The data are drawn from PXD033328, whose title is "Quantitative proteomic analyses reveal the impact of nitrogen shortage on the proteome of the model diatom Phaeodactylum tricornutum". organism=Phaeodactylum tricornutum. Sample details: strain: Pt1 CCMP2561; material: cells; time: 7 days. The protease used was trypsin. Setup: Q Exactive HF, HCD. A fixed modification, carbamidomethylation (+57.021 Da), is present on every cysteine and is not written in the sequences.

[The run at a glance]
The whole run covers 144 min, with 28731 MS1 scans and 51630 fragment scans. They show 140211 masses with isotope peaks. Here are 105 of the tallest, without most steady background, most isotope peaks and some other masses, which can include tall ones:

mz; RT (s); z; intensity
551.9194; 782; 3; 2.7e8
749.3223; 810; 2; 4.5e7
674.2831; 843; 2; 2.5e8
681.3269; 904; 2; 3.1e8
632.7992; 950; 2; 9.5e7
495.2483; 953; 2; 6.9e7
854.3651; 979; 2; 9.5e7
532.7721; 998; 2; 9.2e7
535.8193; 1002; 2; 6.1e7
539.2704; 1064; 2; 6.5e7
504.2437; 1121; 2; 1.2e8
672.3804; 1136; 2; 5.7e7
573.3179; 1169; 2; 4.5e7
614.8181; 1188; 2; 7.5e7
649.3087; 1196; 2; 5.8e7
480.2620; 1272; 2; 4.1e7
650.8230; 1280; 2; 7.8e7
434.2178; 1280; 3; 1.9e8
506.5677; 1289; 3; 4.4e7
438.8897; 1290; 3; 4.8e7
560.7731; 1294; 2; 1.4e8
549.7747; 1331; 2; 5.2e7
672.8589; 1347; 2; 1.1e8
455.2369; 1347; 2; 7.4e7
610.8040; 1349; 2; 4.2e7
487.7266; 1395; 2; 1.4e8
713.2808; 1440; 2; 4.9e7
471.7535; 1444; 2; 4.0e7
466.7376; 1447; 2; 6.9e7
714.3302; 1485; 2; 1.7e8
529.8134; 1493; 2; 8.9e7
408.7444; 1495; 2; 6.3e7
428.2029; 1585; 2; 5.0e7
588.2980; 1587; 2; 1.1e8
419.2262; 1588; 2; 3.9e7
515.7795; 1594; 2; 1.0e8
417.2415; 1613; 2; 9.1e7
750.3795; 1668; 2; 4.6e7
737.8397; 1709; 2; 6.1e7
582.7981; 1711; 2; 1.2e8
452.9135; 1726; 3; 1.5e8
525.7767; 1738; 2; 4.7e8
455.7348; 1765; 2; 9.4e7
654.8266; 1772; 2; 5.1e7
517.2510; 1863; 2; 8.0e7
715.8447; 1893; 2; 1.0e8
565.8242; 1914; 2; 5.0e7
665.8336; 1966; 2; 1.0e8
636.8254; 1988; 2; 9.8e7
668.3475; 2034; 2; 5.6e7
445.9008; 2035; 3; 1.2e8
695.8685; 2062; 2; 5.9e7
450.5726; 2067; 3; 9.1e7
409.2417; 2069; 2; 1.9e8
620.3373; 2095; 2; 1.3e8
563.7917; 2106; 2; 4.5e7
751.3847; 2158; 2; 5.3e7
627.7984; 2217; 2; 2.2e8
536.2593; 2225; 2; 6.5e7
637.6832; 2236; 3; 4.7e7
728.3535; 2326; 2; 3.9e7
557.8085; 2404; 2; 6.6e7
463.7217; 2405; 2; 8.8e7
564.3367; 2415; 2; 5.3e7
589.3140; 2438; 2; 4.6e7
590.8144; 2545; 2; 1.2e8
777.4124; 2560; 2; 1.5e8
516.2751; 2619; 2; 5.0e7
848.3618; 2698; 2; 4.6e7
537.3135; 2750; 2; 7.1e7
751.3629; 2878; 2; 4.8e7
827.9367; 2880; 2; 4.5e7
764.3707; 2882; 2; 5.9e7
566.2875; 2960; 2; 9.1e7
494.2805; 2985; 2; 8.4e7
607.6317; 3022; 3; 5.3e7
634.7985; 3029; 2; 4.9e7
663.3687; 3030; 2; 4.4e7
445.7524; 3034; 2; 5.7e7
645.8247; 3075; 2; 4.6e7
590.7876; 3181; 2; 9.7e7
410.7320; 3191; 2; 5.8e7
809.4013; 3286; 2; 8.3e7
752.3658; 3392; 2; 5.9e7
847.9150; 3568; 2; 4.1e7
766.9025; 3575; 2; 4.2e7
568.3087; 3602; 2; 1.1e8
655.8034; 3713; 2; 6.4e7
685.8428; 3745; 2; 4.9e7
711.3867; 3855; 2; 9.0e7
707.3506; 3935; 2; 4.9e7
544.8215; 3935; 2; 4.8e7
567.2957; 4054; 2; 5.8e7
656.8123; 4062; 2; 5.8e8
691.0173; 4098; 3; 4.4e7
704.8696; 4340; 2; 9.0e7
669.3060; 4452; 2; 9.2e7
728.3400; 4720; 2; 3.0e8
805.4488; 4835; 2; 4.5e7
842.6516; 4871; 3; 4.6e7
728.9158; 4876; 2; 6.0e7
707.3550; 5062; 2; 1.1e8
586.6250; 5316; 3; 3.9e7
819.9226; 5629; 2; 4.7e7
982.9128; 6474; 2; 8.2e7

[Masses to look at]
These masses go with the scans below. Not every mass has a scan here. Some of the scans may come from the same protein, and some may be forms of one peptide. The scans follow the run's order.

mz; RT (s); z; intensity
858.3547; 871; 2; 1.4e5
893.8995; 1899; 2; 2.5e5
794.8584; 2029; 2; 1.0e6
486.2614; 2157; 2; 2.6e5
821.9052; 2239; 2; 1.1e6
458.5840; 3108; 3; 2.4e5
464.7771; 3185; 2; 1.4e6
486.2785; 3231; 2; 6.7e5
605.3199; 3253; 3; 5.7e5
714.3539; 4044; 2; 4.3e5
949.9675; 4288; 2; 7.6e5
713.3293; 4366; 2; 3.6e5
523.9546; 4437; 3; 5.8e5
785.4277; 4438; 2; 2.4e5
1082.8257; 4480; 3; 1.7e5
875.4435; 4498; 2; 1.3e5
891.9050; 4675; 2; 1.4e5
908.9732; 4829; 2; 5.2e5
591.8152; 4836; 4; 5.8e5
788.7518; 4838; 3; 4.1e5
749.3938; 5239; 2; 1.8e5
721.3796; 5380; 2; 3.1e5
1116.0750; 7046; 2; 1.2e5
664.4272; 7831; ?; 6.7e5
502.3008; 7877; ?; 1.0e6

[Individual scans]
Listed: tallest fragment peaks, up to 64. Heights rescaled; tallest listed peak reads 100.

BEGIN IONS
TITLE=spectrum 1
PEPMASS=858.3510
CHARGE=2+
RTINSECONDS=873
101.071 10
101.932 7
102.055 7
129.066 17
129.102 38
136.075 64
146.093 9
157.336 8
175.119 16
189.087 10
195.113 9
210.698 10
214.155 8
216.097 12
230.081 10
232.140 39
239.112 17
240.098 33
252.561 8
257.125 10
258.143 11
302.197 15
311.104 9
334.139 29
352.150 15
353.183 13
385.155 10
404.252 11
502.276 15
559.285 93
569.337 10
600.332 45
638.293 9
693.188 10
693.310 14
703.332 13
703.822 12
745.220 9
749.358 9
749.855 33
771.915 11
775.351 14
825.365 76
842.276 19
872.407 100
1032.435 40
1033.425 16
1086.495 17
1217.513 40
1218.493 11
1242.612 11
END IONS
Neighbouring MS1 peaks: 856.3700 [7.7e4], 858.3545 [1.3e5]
Peak identities:
mz,ion
175.119,y1
232.140,y2
559.285,y5
775.351,y7
872.407,y8
1032.435,y9
1217.513,y11
189.087,b2
352.150,b3
334.139,b3-H2O
311.104,internal YM[+15.9949]
101.071,imm. Q
102.055,imm. E
136.075,imm. Y
Peptide call: STYM[+15.9949]GQCPSEPTEGR
Confidence: 0.99

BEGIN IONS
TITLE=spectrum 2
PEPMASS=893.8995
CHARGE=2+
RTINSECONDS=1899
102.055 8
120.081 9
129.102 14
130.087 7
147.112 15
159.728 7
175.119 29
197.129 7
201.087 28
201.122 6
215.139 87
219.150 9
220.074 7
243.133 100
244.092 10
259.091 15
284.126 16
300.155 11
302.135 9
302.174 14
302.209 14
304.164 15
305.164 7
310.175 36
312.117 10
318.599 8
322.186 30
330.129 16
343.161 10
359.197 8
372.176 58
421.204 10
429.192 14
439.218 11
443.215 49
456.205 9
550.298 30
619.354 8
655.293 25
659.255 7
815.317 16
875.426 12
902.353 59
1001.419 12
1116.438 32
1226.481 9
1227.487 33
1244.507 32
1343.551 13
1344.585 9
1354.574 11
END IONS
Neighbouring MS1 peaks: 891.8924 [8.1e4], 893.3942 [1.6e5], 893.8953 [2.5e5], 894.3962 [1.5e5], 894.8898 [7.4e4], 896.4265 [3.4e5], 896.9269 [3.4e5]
Peak identities:
mz,ion
147.112,y1
310.175,y2
439.218,y3
655.293,y5
815.317,y6
902.353,y7
1001.419,y8
1244.507,y10
243.133,b2
372.176,b3
443.215,b4
129.102,y1-H2O
130.087,y1-NH3
421.204,y3-H2O
1227.487,y10-NH3
215.139,a2
201.087,internal EA
244.092,internal QD
259.091,internal EE
284.126,internal DVS-H2O
300.155,internal EAV
302.135,internal DVS
312.117,internal EEA-H2O
330.129,internal EEA
343.161,internal VQD
102.055,imm. E
Peptide call: LEEAVQDVSCSEEYK via the M+1 peak
Confidence: 0.99

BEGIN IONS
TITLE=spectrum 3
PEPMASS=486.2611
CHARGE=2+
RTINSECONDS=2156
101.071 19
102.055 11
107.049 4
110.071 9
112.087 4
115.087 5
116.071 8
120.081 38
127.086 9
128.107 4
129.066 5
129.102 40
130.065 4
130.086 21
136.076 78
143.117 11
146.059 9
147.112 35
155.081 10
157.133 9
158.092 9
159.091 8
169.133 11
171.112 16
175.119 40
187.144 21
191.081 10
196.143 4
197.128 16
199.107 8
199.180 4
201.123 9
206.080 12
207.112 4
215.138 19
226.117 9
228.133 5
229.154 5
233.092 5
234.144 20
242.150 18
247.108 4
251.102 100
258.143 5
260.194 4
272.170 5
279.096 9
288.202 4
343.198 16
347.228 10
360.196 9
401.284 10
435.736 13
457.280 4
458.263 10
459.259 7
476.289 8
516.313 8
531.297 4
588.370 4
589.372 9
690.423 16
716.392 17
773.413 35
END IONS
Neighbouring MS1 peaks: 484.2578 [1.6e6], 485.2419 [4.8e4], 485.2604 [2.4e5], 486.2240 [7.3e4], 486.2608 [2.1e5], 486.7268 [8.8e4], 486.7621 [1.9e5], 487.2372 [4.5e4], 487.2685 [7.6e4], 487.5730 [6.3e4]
Peak identities:
mz,ion
175.119,y1
288.202,y2
401.284,y3
516.313,y4
716.392,y6
773.413,y7
435.736,y8^2
199.107,b2
158.092,y1-NH3
171.112,a2
228.133,a3
102.055,imm. E
112.087,imm. R-NH3
Peptide call: TPGAEDLLR
Confidence: 0.99

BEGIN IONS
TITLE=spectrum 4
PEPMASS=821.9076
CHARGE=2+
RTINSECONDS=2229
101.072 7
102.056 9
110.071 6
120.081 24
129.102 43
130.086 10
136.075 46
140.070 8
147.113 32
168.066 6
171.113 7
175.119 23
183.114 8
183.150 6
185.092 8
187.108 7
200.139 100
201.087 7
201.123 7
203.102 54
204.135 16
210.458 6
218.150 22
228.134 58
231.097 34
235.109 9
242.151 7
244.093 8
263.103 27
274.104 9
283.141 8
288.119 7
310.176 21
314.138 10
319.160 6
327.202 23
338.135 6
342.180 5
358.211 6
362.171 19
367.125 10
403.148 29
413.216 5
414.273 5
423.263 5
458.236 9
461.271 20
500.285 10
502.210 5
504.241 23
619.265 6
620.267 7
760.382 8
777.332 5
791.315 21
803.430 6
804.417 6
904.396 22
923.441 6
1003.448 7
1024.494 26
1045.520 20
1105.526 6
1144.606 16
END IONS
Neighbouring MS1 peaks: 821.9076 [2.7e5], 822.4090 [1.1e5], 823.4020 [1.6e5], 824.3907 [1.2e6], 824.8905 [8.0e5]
Peak identities:
mz,ion
147.113,y1
218.150,y2
504.241,y5
619.265,y6
791.315,y8
904.396,y9
228.134,b2
327.202,b3
129.102,y1-H2O
130.086,y1-NH3
201.123,y2-NH3
310.176,b3-NH3
200.139,a2
413.216,internal VANQ
101.072,imm. Q
Peptide call: NIVANQVLGDDGNDAK
Confidence: 0.99

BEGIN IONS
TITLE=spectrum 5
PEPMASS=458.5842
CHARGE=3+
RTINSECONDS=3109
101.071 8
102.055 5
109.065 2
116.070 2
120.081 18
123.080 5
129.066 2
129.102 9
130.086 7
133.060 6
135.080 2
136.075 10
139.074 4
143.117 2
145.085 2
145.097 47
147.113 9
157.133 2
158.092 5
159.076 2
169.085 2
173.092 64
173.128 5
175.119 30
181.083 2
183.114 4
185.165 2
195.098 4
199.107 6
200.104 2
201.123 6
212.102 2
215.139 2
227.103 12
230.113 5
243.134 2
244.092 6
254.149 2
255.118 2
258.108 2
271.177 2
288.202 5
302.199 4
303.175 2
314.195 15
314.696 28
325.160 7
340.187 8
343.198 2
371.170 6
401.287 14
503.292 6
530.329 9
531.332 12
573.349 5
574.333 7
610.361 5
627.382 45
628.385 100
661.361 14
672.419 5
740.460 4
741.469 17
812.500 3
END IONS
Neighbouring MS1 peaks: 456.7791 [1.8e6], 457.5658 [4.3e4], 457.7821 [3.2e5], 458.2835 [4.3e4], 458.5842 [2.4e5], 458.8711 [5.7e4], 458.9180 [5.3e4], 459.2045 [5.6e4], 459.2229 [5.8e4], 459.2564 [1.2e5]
Peak identities:
mz,ion
175.119,y1
303.175,y2
503.292,y4
574.333,y5
661.361,y6
201.123,b2
343.198,b4
158.092,y1-NH3
183.114,b2-H2O
254.149,b3-H2O
173.128,a2
101.071,imm. Q
102.055,imm. E
Peptide call: LSAAQEISASIQR
Confidence: 0.90

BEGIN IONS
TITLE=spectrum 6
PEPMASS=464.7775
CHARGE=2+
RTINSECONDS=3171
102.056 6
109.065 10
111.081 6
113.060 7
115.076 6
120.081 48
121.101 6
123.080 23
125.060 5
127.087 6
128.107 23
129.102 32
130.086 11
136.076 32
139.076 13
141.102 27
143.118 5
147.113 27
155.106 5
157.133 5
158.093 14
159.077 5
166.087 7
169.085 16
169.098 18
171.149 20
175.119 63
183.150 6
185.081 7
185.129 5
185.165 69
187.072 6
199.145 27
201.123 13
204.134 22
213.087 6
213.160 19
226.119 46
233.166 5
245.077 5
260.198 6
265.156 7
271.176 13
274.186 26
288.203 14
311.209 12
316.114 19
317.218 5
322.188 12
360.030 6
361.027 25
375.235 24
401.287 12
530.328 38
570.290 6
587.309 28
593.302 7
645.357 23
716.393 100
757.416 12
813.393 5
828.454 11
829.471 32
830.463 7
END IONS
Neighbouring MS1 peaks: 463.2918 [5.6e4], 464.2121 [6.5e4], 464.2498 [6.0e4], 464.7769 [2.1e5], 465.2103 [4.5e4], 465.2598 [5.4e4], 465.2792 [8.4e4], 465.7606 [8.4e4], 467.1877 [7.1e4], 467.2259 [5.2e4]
Peak identities:
mz,ion
175.119,y1
288.203,y2
401.287,y3
530.328,y4
645.357,y5
716.393,y6
829.471,y7
213.160,b2
158.093,y1-NH3
271.176,y2-NH3
185.165,a2
316.114,internal ADE
102.056,imm. E
Peptide call: VLADELLR
Confidence: 0.99

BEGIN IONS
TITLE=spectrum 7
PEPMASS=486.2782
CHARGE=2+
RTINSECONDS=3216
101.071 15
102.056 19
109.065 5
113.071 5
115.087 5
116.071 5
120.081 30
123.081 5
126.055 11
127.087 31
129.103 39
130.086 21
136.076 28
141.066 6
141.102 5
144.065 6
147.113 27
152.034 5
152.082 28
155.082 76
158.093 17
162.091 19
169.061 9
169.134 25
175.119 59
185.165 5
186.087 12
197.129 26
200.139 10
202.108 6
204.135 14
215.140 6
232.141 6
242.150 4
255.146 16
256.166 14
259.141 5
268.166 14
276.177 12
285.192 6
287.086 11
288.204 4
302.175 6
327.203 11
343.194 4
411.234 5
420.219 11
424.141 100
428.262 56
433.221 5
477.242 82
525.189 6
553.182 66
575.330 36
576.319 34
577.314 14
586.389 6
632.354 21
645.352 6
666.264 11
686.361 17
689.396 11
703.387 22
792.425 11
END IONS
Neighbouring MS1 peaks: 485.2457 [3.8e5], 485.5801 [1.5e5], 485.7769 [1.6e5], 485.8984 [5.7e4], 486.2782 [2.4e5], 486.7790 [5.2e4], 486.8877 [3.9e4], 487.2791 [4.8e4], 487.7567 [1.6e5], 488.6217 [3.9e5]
Peak identities:
mz,ion
175.119,y1
288.204,y2
645.352,y5
256.166,b2
327.203,b3
158.093,y1-NH3
115.087,a1
102.056,imm. E
Peptide call: [+43.0058]-VLADELLR
Confidence: 0.35

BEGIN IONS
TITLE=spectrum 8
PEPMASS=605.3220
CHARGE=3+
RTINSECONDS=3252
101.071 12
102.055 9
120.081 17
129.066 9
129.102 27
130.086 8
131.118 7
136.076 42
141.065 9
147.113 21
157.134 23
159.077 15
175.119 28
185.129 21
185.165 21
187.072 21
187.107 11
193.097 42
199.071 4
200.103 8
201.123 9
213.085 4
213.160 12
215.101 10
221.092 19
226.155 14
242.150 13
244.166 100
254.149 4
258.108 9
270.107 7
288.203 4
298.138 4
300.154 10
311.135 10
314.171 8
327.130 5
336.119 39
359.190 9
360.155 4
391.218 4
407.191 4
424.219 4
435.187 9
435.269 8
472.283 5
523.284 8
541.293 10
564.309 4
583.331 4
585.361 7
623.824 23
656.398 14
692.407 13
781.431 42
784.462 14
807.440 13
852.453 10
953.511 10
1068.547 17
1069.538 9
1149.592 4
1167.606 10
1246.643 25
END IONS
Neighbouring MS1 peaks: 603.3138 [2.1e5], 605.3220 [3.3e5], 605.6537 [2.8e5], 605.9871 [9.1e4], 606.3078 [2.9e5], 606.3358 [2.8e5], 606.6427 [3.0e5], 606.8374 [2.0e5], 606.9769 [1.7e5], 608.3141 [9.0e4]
Peak identities:
mz,ion
175.119,y1
288.203,y2
583.331,y5
781.431,y7
391.218,y7^2
953.511,y9
1068.547,y10
1167.606,y11
221.092,b2
336.119,b3
435.187,b4
1149.592,y11-H2O
193.097,a2
407.191,a4
314.171,internal DVV
136.076,imm. Y
Peptide call: GYDVVIVDTAPTGHTLR
Confidence: 0.99

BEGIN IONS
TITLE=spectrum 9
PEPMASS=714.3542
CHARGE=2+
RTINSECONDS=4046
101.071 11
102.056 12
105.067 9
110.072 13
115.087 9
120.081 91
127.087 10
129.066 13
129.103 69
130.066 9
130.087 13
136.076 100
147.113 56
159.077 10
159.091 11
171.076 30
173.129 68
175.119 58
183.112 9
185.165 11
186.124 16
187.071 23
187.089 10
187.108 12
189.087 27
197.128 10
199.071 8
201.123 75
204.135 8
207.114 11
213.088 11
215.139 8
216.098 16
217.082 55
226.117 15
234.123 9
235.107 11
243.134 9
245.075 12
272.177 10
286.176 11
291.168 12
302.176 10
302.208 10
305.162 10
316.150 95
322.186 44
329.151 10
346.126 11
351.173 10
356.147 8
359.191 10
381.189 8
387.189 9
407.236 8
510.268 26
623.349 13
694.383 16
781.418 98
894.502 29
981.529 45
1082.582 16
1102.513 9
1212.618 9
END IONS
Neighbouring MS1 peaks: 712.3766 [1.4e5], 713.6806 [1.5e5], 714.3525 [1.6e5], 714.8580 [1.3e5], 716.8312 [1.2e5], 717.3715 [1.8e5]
Peak identities:
mz,ion
175.119,y1
322.186,y2
510.268,y4
623.349,y5
694.383,y6
781.418,y7
894.502,y8
981.529,y9
1082.582,y10
217.082,b2
346.126,b3
305.162,y2-NH3
199.071,b2-H2O
189.087,a2
286.176,internal AIT
359.191,internal SLSA
102.056,imm. E
120.081,imm. F
Peptide call: TDETSLSAITSFR
Confidence: 0.99

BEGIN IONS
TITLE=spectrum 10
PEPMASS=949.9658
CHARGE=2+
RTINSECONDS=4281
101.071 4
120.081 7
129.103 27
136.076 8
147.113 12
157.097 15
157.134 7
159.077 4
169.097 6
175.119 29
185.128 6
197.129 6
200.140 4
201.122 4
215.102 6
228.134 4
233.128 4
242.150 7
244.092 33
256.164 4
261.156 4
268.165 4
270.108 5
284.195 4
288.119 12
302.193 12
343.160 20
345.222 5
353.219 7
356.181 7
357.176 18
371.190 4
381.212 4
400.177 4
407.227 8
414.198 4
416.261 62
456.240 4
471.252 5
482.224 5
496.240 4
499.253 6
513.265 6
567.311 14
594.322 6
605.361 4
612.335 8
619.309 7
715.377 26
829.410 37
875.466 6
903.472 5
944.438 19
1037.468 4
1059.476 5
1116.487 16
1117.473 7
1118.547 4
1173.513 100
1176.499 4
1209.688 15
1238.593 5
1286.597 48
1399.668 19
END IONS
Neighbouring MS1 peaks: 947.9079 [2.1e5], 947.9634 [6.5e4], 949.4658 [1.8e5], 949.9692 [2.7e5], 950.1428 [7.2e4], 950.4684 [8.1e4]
Peak identities:
mz,ion
175.119,y1
345.222,y3
416.261,y4
715.377,y7
829.410,y8
944.438,y9
1059.476,y10
1116.487,y11
1173.513,y12
1286.597,y13
1399.668,y14
157.097,b2
256.164,b3
371.190,b4
499.253,b5
612.335,b6
482.224,b5-NH3
594.322,b6-H2O
129.103,a2
471.252,a5
215.102,internal VD
228.134,internal IGG
242.150,internal QL
244.092,internal DQ
284.195,internal LIG
343.160,internal VDQ
357.176,internal DQL
101.071,imm. Q
Peptide call: GVVDQLIGGDDNPSDAGLR via the M+1 peak
Confidence: 0.99

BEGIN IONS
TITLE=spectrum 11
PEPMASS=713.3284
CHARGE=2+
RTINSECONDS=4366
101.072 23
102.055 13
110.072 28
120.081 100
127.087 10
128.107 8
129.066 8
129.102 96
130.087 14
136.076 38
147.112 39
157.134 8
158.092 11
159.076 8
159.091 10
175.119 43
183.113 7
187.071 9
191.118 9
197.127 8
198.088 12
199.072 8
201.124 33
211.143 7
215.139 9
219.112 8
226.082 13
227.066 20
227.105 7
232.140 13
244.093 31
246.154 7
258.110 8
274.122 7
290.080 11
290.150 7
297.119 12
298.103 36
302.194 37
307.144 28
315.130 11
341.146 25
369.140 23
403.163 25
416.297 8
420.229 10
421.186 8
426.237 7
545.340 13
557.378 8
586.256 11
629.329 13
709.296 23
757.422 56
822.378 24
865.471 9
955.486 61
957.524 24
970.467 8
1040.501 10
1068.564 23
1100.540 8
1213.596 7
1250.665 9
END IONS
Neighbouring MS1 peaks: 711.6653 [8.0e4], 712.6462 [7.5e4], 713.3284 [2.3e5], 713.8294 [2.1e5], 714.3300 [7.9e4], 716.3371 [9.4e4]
Peak identities:
mz,ion
147.112,y1
307.144,y2
420.229,y3
709.296,y5
822.378,y6
1040.501,y8
244.093,b2
315.130,b3
129.102,y1-H2O
130.087,y1-NH3
226.082,b2-H2O
227.066,b2-NH3
297.119,b3-H2O
298.103,b3-NH3
369.140,b4-NH3
586.256,b6-H2O
101.072,a1
258.110,internal DAA
290.150,internal AAF
403.163,internal ICE
102.055,imm. E
120.081,imm. F
Peptide call: QDAAAFICELCK
Confidence: 0.99

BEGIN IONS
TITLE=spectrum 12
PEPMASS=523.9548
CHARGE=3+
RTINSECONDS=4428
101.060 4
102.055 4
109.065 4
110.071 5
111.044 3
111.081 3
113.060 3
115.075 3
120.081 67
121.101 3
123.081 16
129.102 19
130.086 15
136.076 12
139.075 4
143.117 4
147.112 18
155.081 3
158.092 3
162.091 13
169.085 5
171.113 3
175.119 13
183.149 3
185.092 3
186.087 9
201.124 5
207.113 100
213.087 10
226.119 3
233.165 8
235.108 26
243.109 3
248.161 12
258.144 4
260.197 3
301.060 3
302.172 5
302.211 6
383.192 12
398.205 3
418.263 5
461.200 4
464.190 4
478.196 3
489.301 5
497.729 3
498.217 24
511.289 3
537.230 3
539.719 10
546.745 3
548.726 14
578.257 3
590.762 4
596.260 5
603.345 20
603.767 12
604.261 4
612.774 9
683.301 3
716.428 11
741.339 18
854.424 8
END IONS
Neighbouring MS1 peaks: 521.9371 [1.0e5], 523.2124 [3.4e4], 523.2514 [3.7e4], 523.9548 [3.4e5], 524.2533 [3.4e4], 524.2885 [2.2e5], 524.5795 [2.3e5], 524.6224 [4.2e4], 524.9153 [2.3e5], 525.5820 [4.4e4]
Peak identities:
mz,ion
147.112,y1
248.161,y2
418.263,y4
489.301,y5
603.345,y6
302.172,y6^2
716.428,y7
398.205,b4
511.289,b5
741.339,b7
854.424,b8
129.102,y1-H2O
130.086,y1-NH3
201.124,y4-NH3^2
226.119,b2-H2O
162.091,b3-H2O^2
243.109,internal NAG
383.192,internal DPGL
498.217,internal PGLDD
Peptide call: KDPGLDDLLNAGLTK
Confidence: 0.99

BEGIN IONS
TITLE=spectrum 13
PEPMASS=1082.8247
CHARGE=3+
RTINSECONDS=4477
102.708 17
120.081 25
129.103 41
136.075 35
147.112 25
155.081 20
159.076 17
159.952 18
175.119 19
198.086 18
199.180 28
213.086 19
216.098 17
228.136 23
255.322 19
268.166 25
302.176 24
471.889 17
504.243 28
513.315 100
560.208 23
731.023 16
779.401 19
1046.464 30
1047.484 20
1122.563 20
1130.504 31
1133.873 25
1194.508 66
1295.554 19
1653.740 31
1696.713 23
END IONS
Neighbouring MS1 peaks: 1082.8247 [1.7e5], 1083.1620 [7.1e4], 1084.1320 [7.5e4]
Peak identities: -
Peptide call: unknown

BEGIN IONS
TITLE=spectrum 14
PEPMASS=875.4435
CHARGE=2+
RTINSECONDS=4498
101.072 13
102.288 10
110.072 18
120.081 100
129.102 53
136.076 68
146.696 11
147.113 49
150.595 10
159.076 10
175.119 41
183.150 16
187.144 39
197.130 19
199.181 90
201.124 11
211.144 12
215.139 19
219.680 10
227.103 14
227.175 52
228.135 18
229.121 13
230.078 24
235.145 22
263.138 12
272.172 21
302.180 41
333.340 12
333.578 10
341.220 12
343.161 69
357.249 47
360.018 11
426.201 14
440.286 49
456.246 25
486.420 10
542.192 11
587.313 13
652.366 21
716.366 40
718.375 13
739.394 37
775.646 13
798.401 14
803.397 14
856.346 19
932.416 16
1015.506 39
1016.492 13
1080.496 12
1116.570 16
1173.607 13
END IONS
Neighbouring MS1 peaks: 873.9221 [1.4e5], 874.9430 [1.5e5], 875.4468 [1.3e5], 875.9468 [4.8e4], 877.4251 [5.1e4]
Peak identities:
mz,ion
147.113,y1
357.249,y3
716.366,y6
803.397,y7
227.175,b2
341.220,b3
456.246,b4
129.102,y1-H2O
440.286,y4-CH4SO
652.366,b6-H2O
1015.506,b9-H2O
1016.492,b9-NH3
199.181,a2
343.161,internal LND
120.081,imm. F
Peptide call: LLNDLTFESPDM[+15.9949]PIK via the M+1 peak
Confidence: 0.99

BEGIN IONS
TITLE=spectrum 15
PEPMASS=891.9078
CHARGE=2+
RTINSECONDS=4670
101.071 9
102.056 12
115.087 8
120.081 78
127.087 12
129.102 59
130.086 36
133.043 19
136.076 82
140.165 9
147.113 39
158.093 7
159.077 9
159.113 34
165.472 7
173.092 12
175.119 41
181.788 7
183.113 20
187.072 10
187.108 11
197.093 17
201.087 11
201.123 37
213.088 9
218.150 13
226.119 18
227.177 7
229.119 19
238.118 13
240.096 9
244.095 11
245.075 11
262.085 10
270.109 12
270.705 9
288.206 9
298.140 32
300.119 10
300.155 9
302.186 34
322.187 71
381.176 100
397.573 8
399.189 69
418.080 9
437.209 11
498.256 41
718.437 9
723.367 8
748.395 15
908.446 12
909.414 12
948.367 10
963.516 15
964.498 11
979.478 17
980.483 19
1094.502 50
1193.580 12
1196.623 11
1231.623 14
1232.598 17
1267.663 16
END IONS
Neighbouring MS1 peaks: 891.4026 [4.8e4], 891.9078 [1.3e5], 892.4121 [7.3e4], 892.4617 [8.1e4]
Peak identities:
mz,ion
175.119,y1
322.187,y2
437.209,y3
908.446,y8
979.478,y9
1094.502,y10
1193.580,y11
229.119,b2
300.155,b3
158.093,y1-NH3
201.123,a2
102.056,imm. E
120.081,imm. F
133.043,imm. C(cam)
980.483,y9 M+1
Peptide call: LDACEVDASAALEDFR via the M+1 peak
Confidence: 0.99

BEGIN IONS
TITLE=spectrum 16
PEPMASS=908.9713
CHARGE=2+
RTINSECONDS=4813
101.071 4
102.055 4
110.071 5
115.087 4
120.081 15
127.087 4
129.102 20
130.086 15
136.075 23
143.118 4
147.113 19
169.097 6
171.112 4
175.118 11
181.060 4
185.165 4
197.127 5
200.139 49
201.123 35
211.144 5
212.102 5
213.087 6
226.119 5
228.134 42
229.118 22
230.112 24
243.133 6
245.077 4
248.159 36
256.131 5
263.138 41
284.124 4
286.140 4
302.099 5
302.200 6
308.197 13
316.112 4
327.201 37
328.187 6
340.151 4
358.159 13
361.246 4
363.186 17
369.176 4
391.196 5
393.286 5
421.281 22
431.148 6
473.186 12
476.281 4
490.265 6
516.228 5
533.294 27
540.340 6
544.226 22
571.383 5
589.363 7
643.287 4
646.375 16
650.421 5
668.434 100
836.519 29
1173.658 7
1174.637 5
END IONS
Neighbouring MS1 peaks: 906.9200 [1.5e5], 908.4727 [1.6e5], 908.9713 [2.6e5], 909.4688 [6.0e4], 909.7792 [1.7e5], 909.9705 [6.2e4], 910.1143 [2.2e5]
Peak identities:
mz,ion
147.113,y1
248.159,y2
361.246,y3
571.383,y5
668.434,y6
836.519,y8
1173.658,y11
229.118,b2
358.159,b3
473.186,b4
544.226,b5
643.287,b6
129.102,y1-H2O
130.086,y1-NH3
650.421,y6-H2O
340.151,b3-H2O
201.123,a2
516.228,a5
143.118,internal AV-CO
169.097,internal PA
171.112,internal AV
211.144,internal PL
243.133,internal LE
245.077,internal ED
286.140,internal DAV
308.197,internal PPL
316.112,internal EDA
421.281,internal PPLI
102.055,imm. E
136.075,imm. Y
Peptide call: DLEDAVSSYPAPPLITK via the M+1 peak
Confidence: 0.99

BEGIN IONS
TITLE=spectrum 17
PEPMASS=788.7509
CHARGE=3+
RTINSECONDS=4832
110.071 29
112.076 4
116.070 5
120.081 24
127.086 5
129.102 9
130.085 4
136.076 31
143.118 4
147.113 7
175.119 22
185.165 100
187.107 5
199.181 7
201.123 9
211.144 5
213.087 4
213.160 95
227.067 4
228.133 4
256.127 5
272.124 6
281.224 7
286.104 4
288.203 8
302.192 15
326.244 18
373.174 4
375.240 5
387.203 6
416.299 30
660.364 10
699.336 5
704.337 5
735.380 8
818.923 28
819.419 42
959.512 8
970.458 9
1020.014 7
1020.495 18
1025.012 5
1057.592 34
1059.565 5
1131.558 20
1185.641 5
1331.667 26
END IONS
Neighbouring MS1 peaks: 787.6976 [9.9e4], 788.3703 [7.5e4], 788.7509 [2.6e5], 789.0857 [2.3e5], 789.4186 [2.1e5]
Peak identities:
mz,ion
147.113,y1
416.299,y3
660.364,y5
959.512,y8
1131.558,y10
1331.667,y12
818.923,y15^2
970.458,y18^2
1020.014,y19^2
213.160,b2
326.244,b3
129.102,y1-H2O
130.085,y1-NH3
185.165,a2
187.107,internal VS
201.123,internal SL
213.087,internal DP
373.174,internal SLGD
110.071,imm. H
819.419,y15^2 M+1
Peptide call: VLIVSTDPAHSLGDALDEDLRK
Confidence: 0.90

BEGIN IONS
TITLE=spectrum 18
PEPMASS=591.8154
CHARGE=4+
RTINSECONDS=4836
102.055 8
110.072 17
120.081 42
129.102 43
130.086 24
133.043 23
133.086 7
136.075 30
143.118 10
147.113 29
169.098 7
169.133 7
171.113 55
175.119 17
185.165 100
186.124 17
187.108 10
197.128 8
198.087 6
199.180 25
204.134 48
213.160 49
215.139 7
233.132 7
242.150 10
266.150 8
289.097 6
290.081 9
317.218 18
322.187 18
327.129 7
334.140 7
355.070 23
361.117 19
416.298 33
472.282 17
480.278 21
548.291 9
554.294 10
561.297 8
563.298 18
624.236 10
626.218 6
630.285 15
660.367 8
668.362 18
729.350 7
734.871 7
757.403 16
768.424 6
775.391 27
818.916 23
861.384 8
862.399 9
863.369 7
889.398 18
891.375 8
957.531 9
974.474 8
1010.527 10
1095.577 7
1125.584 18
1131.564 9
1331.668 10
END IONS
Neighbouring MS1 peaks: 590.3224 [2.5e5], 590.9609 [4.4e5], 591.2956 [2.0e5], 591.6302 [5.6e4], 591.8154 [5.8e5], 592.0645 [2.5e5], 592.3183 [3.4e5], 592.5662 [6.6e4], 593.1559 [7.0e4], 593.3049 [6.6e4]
Same neutral mass as scan 17, in a different charge state and at about the same time. Recurring here: scan 17's b2, y1, y3, y5, y10, y12 and y15^2.
Peak identities:
mz,ion
147.113,y1
416.298,y3
660.367,y5
775.391,y6
1131.564,y10
1331.668,y12
734.871,y13^2
818.916,y15^2
213.160,b2
129.102,y1-H2O
130.086,y1-NH3
185.165,a2
102.055,imm. E
110.072,imm. H
Peptide call: VLIVSTDPAHSLGDALDEDLRK
Confidence: 0.90

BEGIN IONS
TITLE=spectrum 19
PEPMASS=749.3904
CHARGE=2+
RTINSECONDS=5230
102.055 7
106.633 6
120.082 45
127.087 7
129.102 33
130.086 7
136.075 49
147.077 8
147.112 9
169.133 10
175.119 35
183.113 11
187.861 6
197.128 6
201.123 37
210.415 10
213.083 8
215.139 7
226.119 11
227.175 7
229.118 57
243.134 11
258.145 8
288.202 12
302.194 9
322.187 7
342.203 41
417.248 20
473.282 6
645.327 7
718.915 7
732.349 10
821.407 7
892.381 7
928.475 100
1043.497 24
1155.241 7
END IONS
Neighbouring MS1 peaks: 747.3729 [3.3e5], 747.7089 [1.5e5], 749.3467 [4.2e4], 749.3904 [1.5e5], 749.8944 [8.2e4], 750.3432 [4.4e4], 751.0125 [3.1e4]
Peak identities:
mz,ion
175.119,y1
288.202,y2
417.248,y3
732.349,y6
928.475,y8
1043.497,y9
229.118,b2
342.203,b3
201.123,a2
169.133,internal PV-CO
197.128,internal PV
215.139,internal EL-CO
227.175,internal LL
243.134,internal EL
102.055,imm. E
Peptide call: IDLLDPVEADELR
Confidence: 0.99

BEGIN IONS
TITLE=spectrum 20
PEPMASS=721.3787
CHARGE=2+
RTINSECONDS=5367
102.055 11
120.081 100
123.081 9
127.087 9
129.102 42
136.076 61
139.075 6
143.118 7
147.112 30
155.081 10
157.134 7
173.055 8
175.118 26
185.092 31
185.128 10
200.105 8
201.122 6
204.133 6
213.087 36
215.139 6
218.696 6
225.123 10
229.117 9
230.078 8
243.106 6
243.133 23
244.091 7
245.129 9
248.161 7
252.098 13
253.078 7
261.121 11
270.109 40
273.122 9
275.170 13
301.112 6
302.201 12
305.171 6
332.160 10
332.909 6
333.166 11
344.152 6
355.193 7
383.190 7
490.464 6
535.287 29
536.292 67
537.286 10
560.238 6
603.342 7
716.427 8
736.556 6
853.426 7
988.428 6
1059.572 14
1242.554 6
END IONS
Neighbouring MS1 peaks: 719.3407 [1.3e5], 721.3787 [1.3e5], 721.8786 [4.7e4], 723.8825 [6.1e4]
Against scan 12, this peptide measures about 128.10 Da lighter. The peaks in common include that scan's y1, y2, y6 and y7. Shifted by that mass: scan 12's b4 to 270.109 (b3 here), b5 to 383.190 (b4 here).
Peak identities:
mz,ion
147.112,y1
248.161,y2
603.342,y6
716.427,y7
1059.572,y10
213.087,b2
270.109,b3
383.190,b4
129.102,y1-H2O
252.098,b3-H2O
185.092,a2
243.106,internal NAG
Peptide call: DPGLDDLLNAGLTK
Confidence: 0.99

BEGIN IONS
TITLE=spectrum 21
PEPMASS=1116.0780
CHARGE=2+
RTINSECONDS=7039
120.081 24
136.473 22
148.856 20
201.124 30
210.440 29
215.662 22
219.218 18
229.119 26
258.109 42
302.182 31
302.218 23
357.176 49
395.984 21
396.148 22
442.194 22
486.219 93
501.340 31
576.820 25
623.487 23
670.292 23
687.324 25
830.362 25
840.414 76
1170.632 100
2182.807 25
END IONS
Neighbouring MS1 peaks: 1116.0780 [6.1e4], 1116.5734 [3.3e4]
Peak identities:
mz,ion
501.340,y5
1170.632,y12
229.119,b2
357.176,b3
486.219,b4
576.820,y12-H2O^2
830.362,b7-NH3
201.124,a2
258.109,internal QE
442.194,internal PAGTD
120.081,imm. F
Peptide call: DLQEVFDTLPAGTDEVVALAK
Confidence: 0.90

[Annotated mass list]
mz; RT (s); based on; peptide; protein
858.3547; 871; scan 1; STYM[+15.9949]GQCPSEPTEGR; UBA domain-containing protein (B7GAZ2)
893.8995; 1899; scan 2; LEEAVQDVSCSEEYK via the M+1 peak; AAA+ ATPase domain-containing protein (A0A8J9T7K3)
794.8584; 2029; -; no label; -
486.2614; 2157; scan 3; TPGAEDLLR; UBA domain-containing protein (B7GAZ2)
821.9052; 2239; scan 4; NIVANQVLGDDGNDAK; AAA+ ATPase domain-containing protein (A0A8J9T7K3)
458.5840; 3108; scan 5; LSAAQEISASIQR; Uncharacterized protein (B7FP39)
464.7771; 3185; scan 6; VLADELLR; AAA+ ATPase domain-containing protein (A0A8J9T7K3)
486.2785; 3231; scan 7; [+43.0058]-VLADELLR (only a guess); AAA+ ATPase domain-containing protein (A0A8J9T7K3), if the peptide is right
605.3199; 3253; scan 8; GYDVVIVDTAPTGHTLR; AAA+ ATPase domain-containing protein (A0A8J9T7K3)
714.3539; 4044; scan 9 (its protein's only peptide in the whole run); TDETSLSAITSFR; Uncharacterized protein (B7FU55) (rests on one peptide)
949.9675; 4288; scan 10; GVVDQLIGGDDNPSDAGLR via the M+1 peak; AAA+ ATPase domain-containing protein (A0A8J9T7K3)
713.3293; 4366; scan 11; QDAAAFICELCK; Uncharacterized protein (B7FQP9)
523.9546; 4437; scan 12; KDPGLDDLLNAGLTK; Uncharacterized protein (B7FQP9)
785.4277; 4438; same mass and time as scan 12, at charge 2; KDPGLDDLLNAGLTK; Uncharacterized protein (B7FQP9)
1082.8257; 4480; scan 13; no label; -
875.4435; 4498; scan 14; LLNDLTFESPDM[+15.9949]PIK via the M+1 peak; AAA+ ATPase domain-containing protein (A0A8J9T7K3)
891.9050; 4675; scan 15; LDACEVDASAALEDFR via the M+1 peak; AAA+ ATPase domain-containing protein (A0A8J9T7K3)
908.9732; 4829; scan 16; DLEDAVSSYPAPPLITK via the M+1 peak; AAA+ ATPase domain-containing protein (A0A8J9T7K3)
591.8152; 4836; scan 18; VLIVSTDPAHSLGDALDEDLRK; AAA+ ATPase domain-containing protein (A0A8J9T7K3)
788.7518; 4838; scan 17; VLIVSTDPAHSLGDALDEDLRK; AAA+ ATPase domain-containing protein (A0A8J9T7K3)
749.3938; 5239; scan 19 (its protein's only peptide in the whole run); IDLLDPVEADELR; Hflx-type G domain-containing protein (A0A8J9T8Z7) (rests on one peptide)
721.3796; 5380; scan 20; DPGLDDLLNAGLTK; Uncharacterized protein (B7FQP9)
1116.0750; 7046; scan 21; DLQEVFDTLPAGTDEVVALAK; AAA+ ATPase domain-containing protein (A0A8J9T7K3)
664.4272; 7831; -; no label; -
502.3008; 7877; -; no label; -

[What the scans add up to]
- Scans 1 and 3: 2 peptides of UBA domain-containing protein (PHATRDRAFT_40273, B7GAZ2). These scans cover residues 181-189 and 262-276 of its 364 residues.
- Scans 2, 4, 6, 8, 10, 14, 15, 16, 17, 18 and 21: 10 peptides of AAA+ ATPase domain-containing protein (PTTT1_LOCUS27488, A0A8J9T7K3). These scans cover residues 131-152, 169-184, 243-259, 400-414, 552-570, 575-595, 711-725, 728-743, 759-775 and 791-798 of its 800 residues. Scan 7 may belong here too.
- Scans 11, 12 and 20: 3 peptides of Uncharacterized protein (PHATRDRAFT_32272, B7FQP9). These scans cover residues 37-48 and 104-118 of its 122 residues.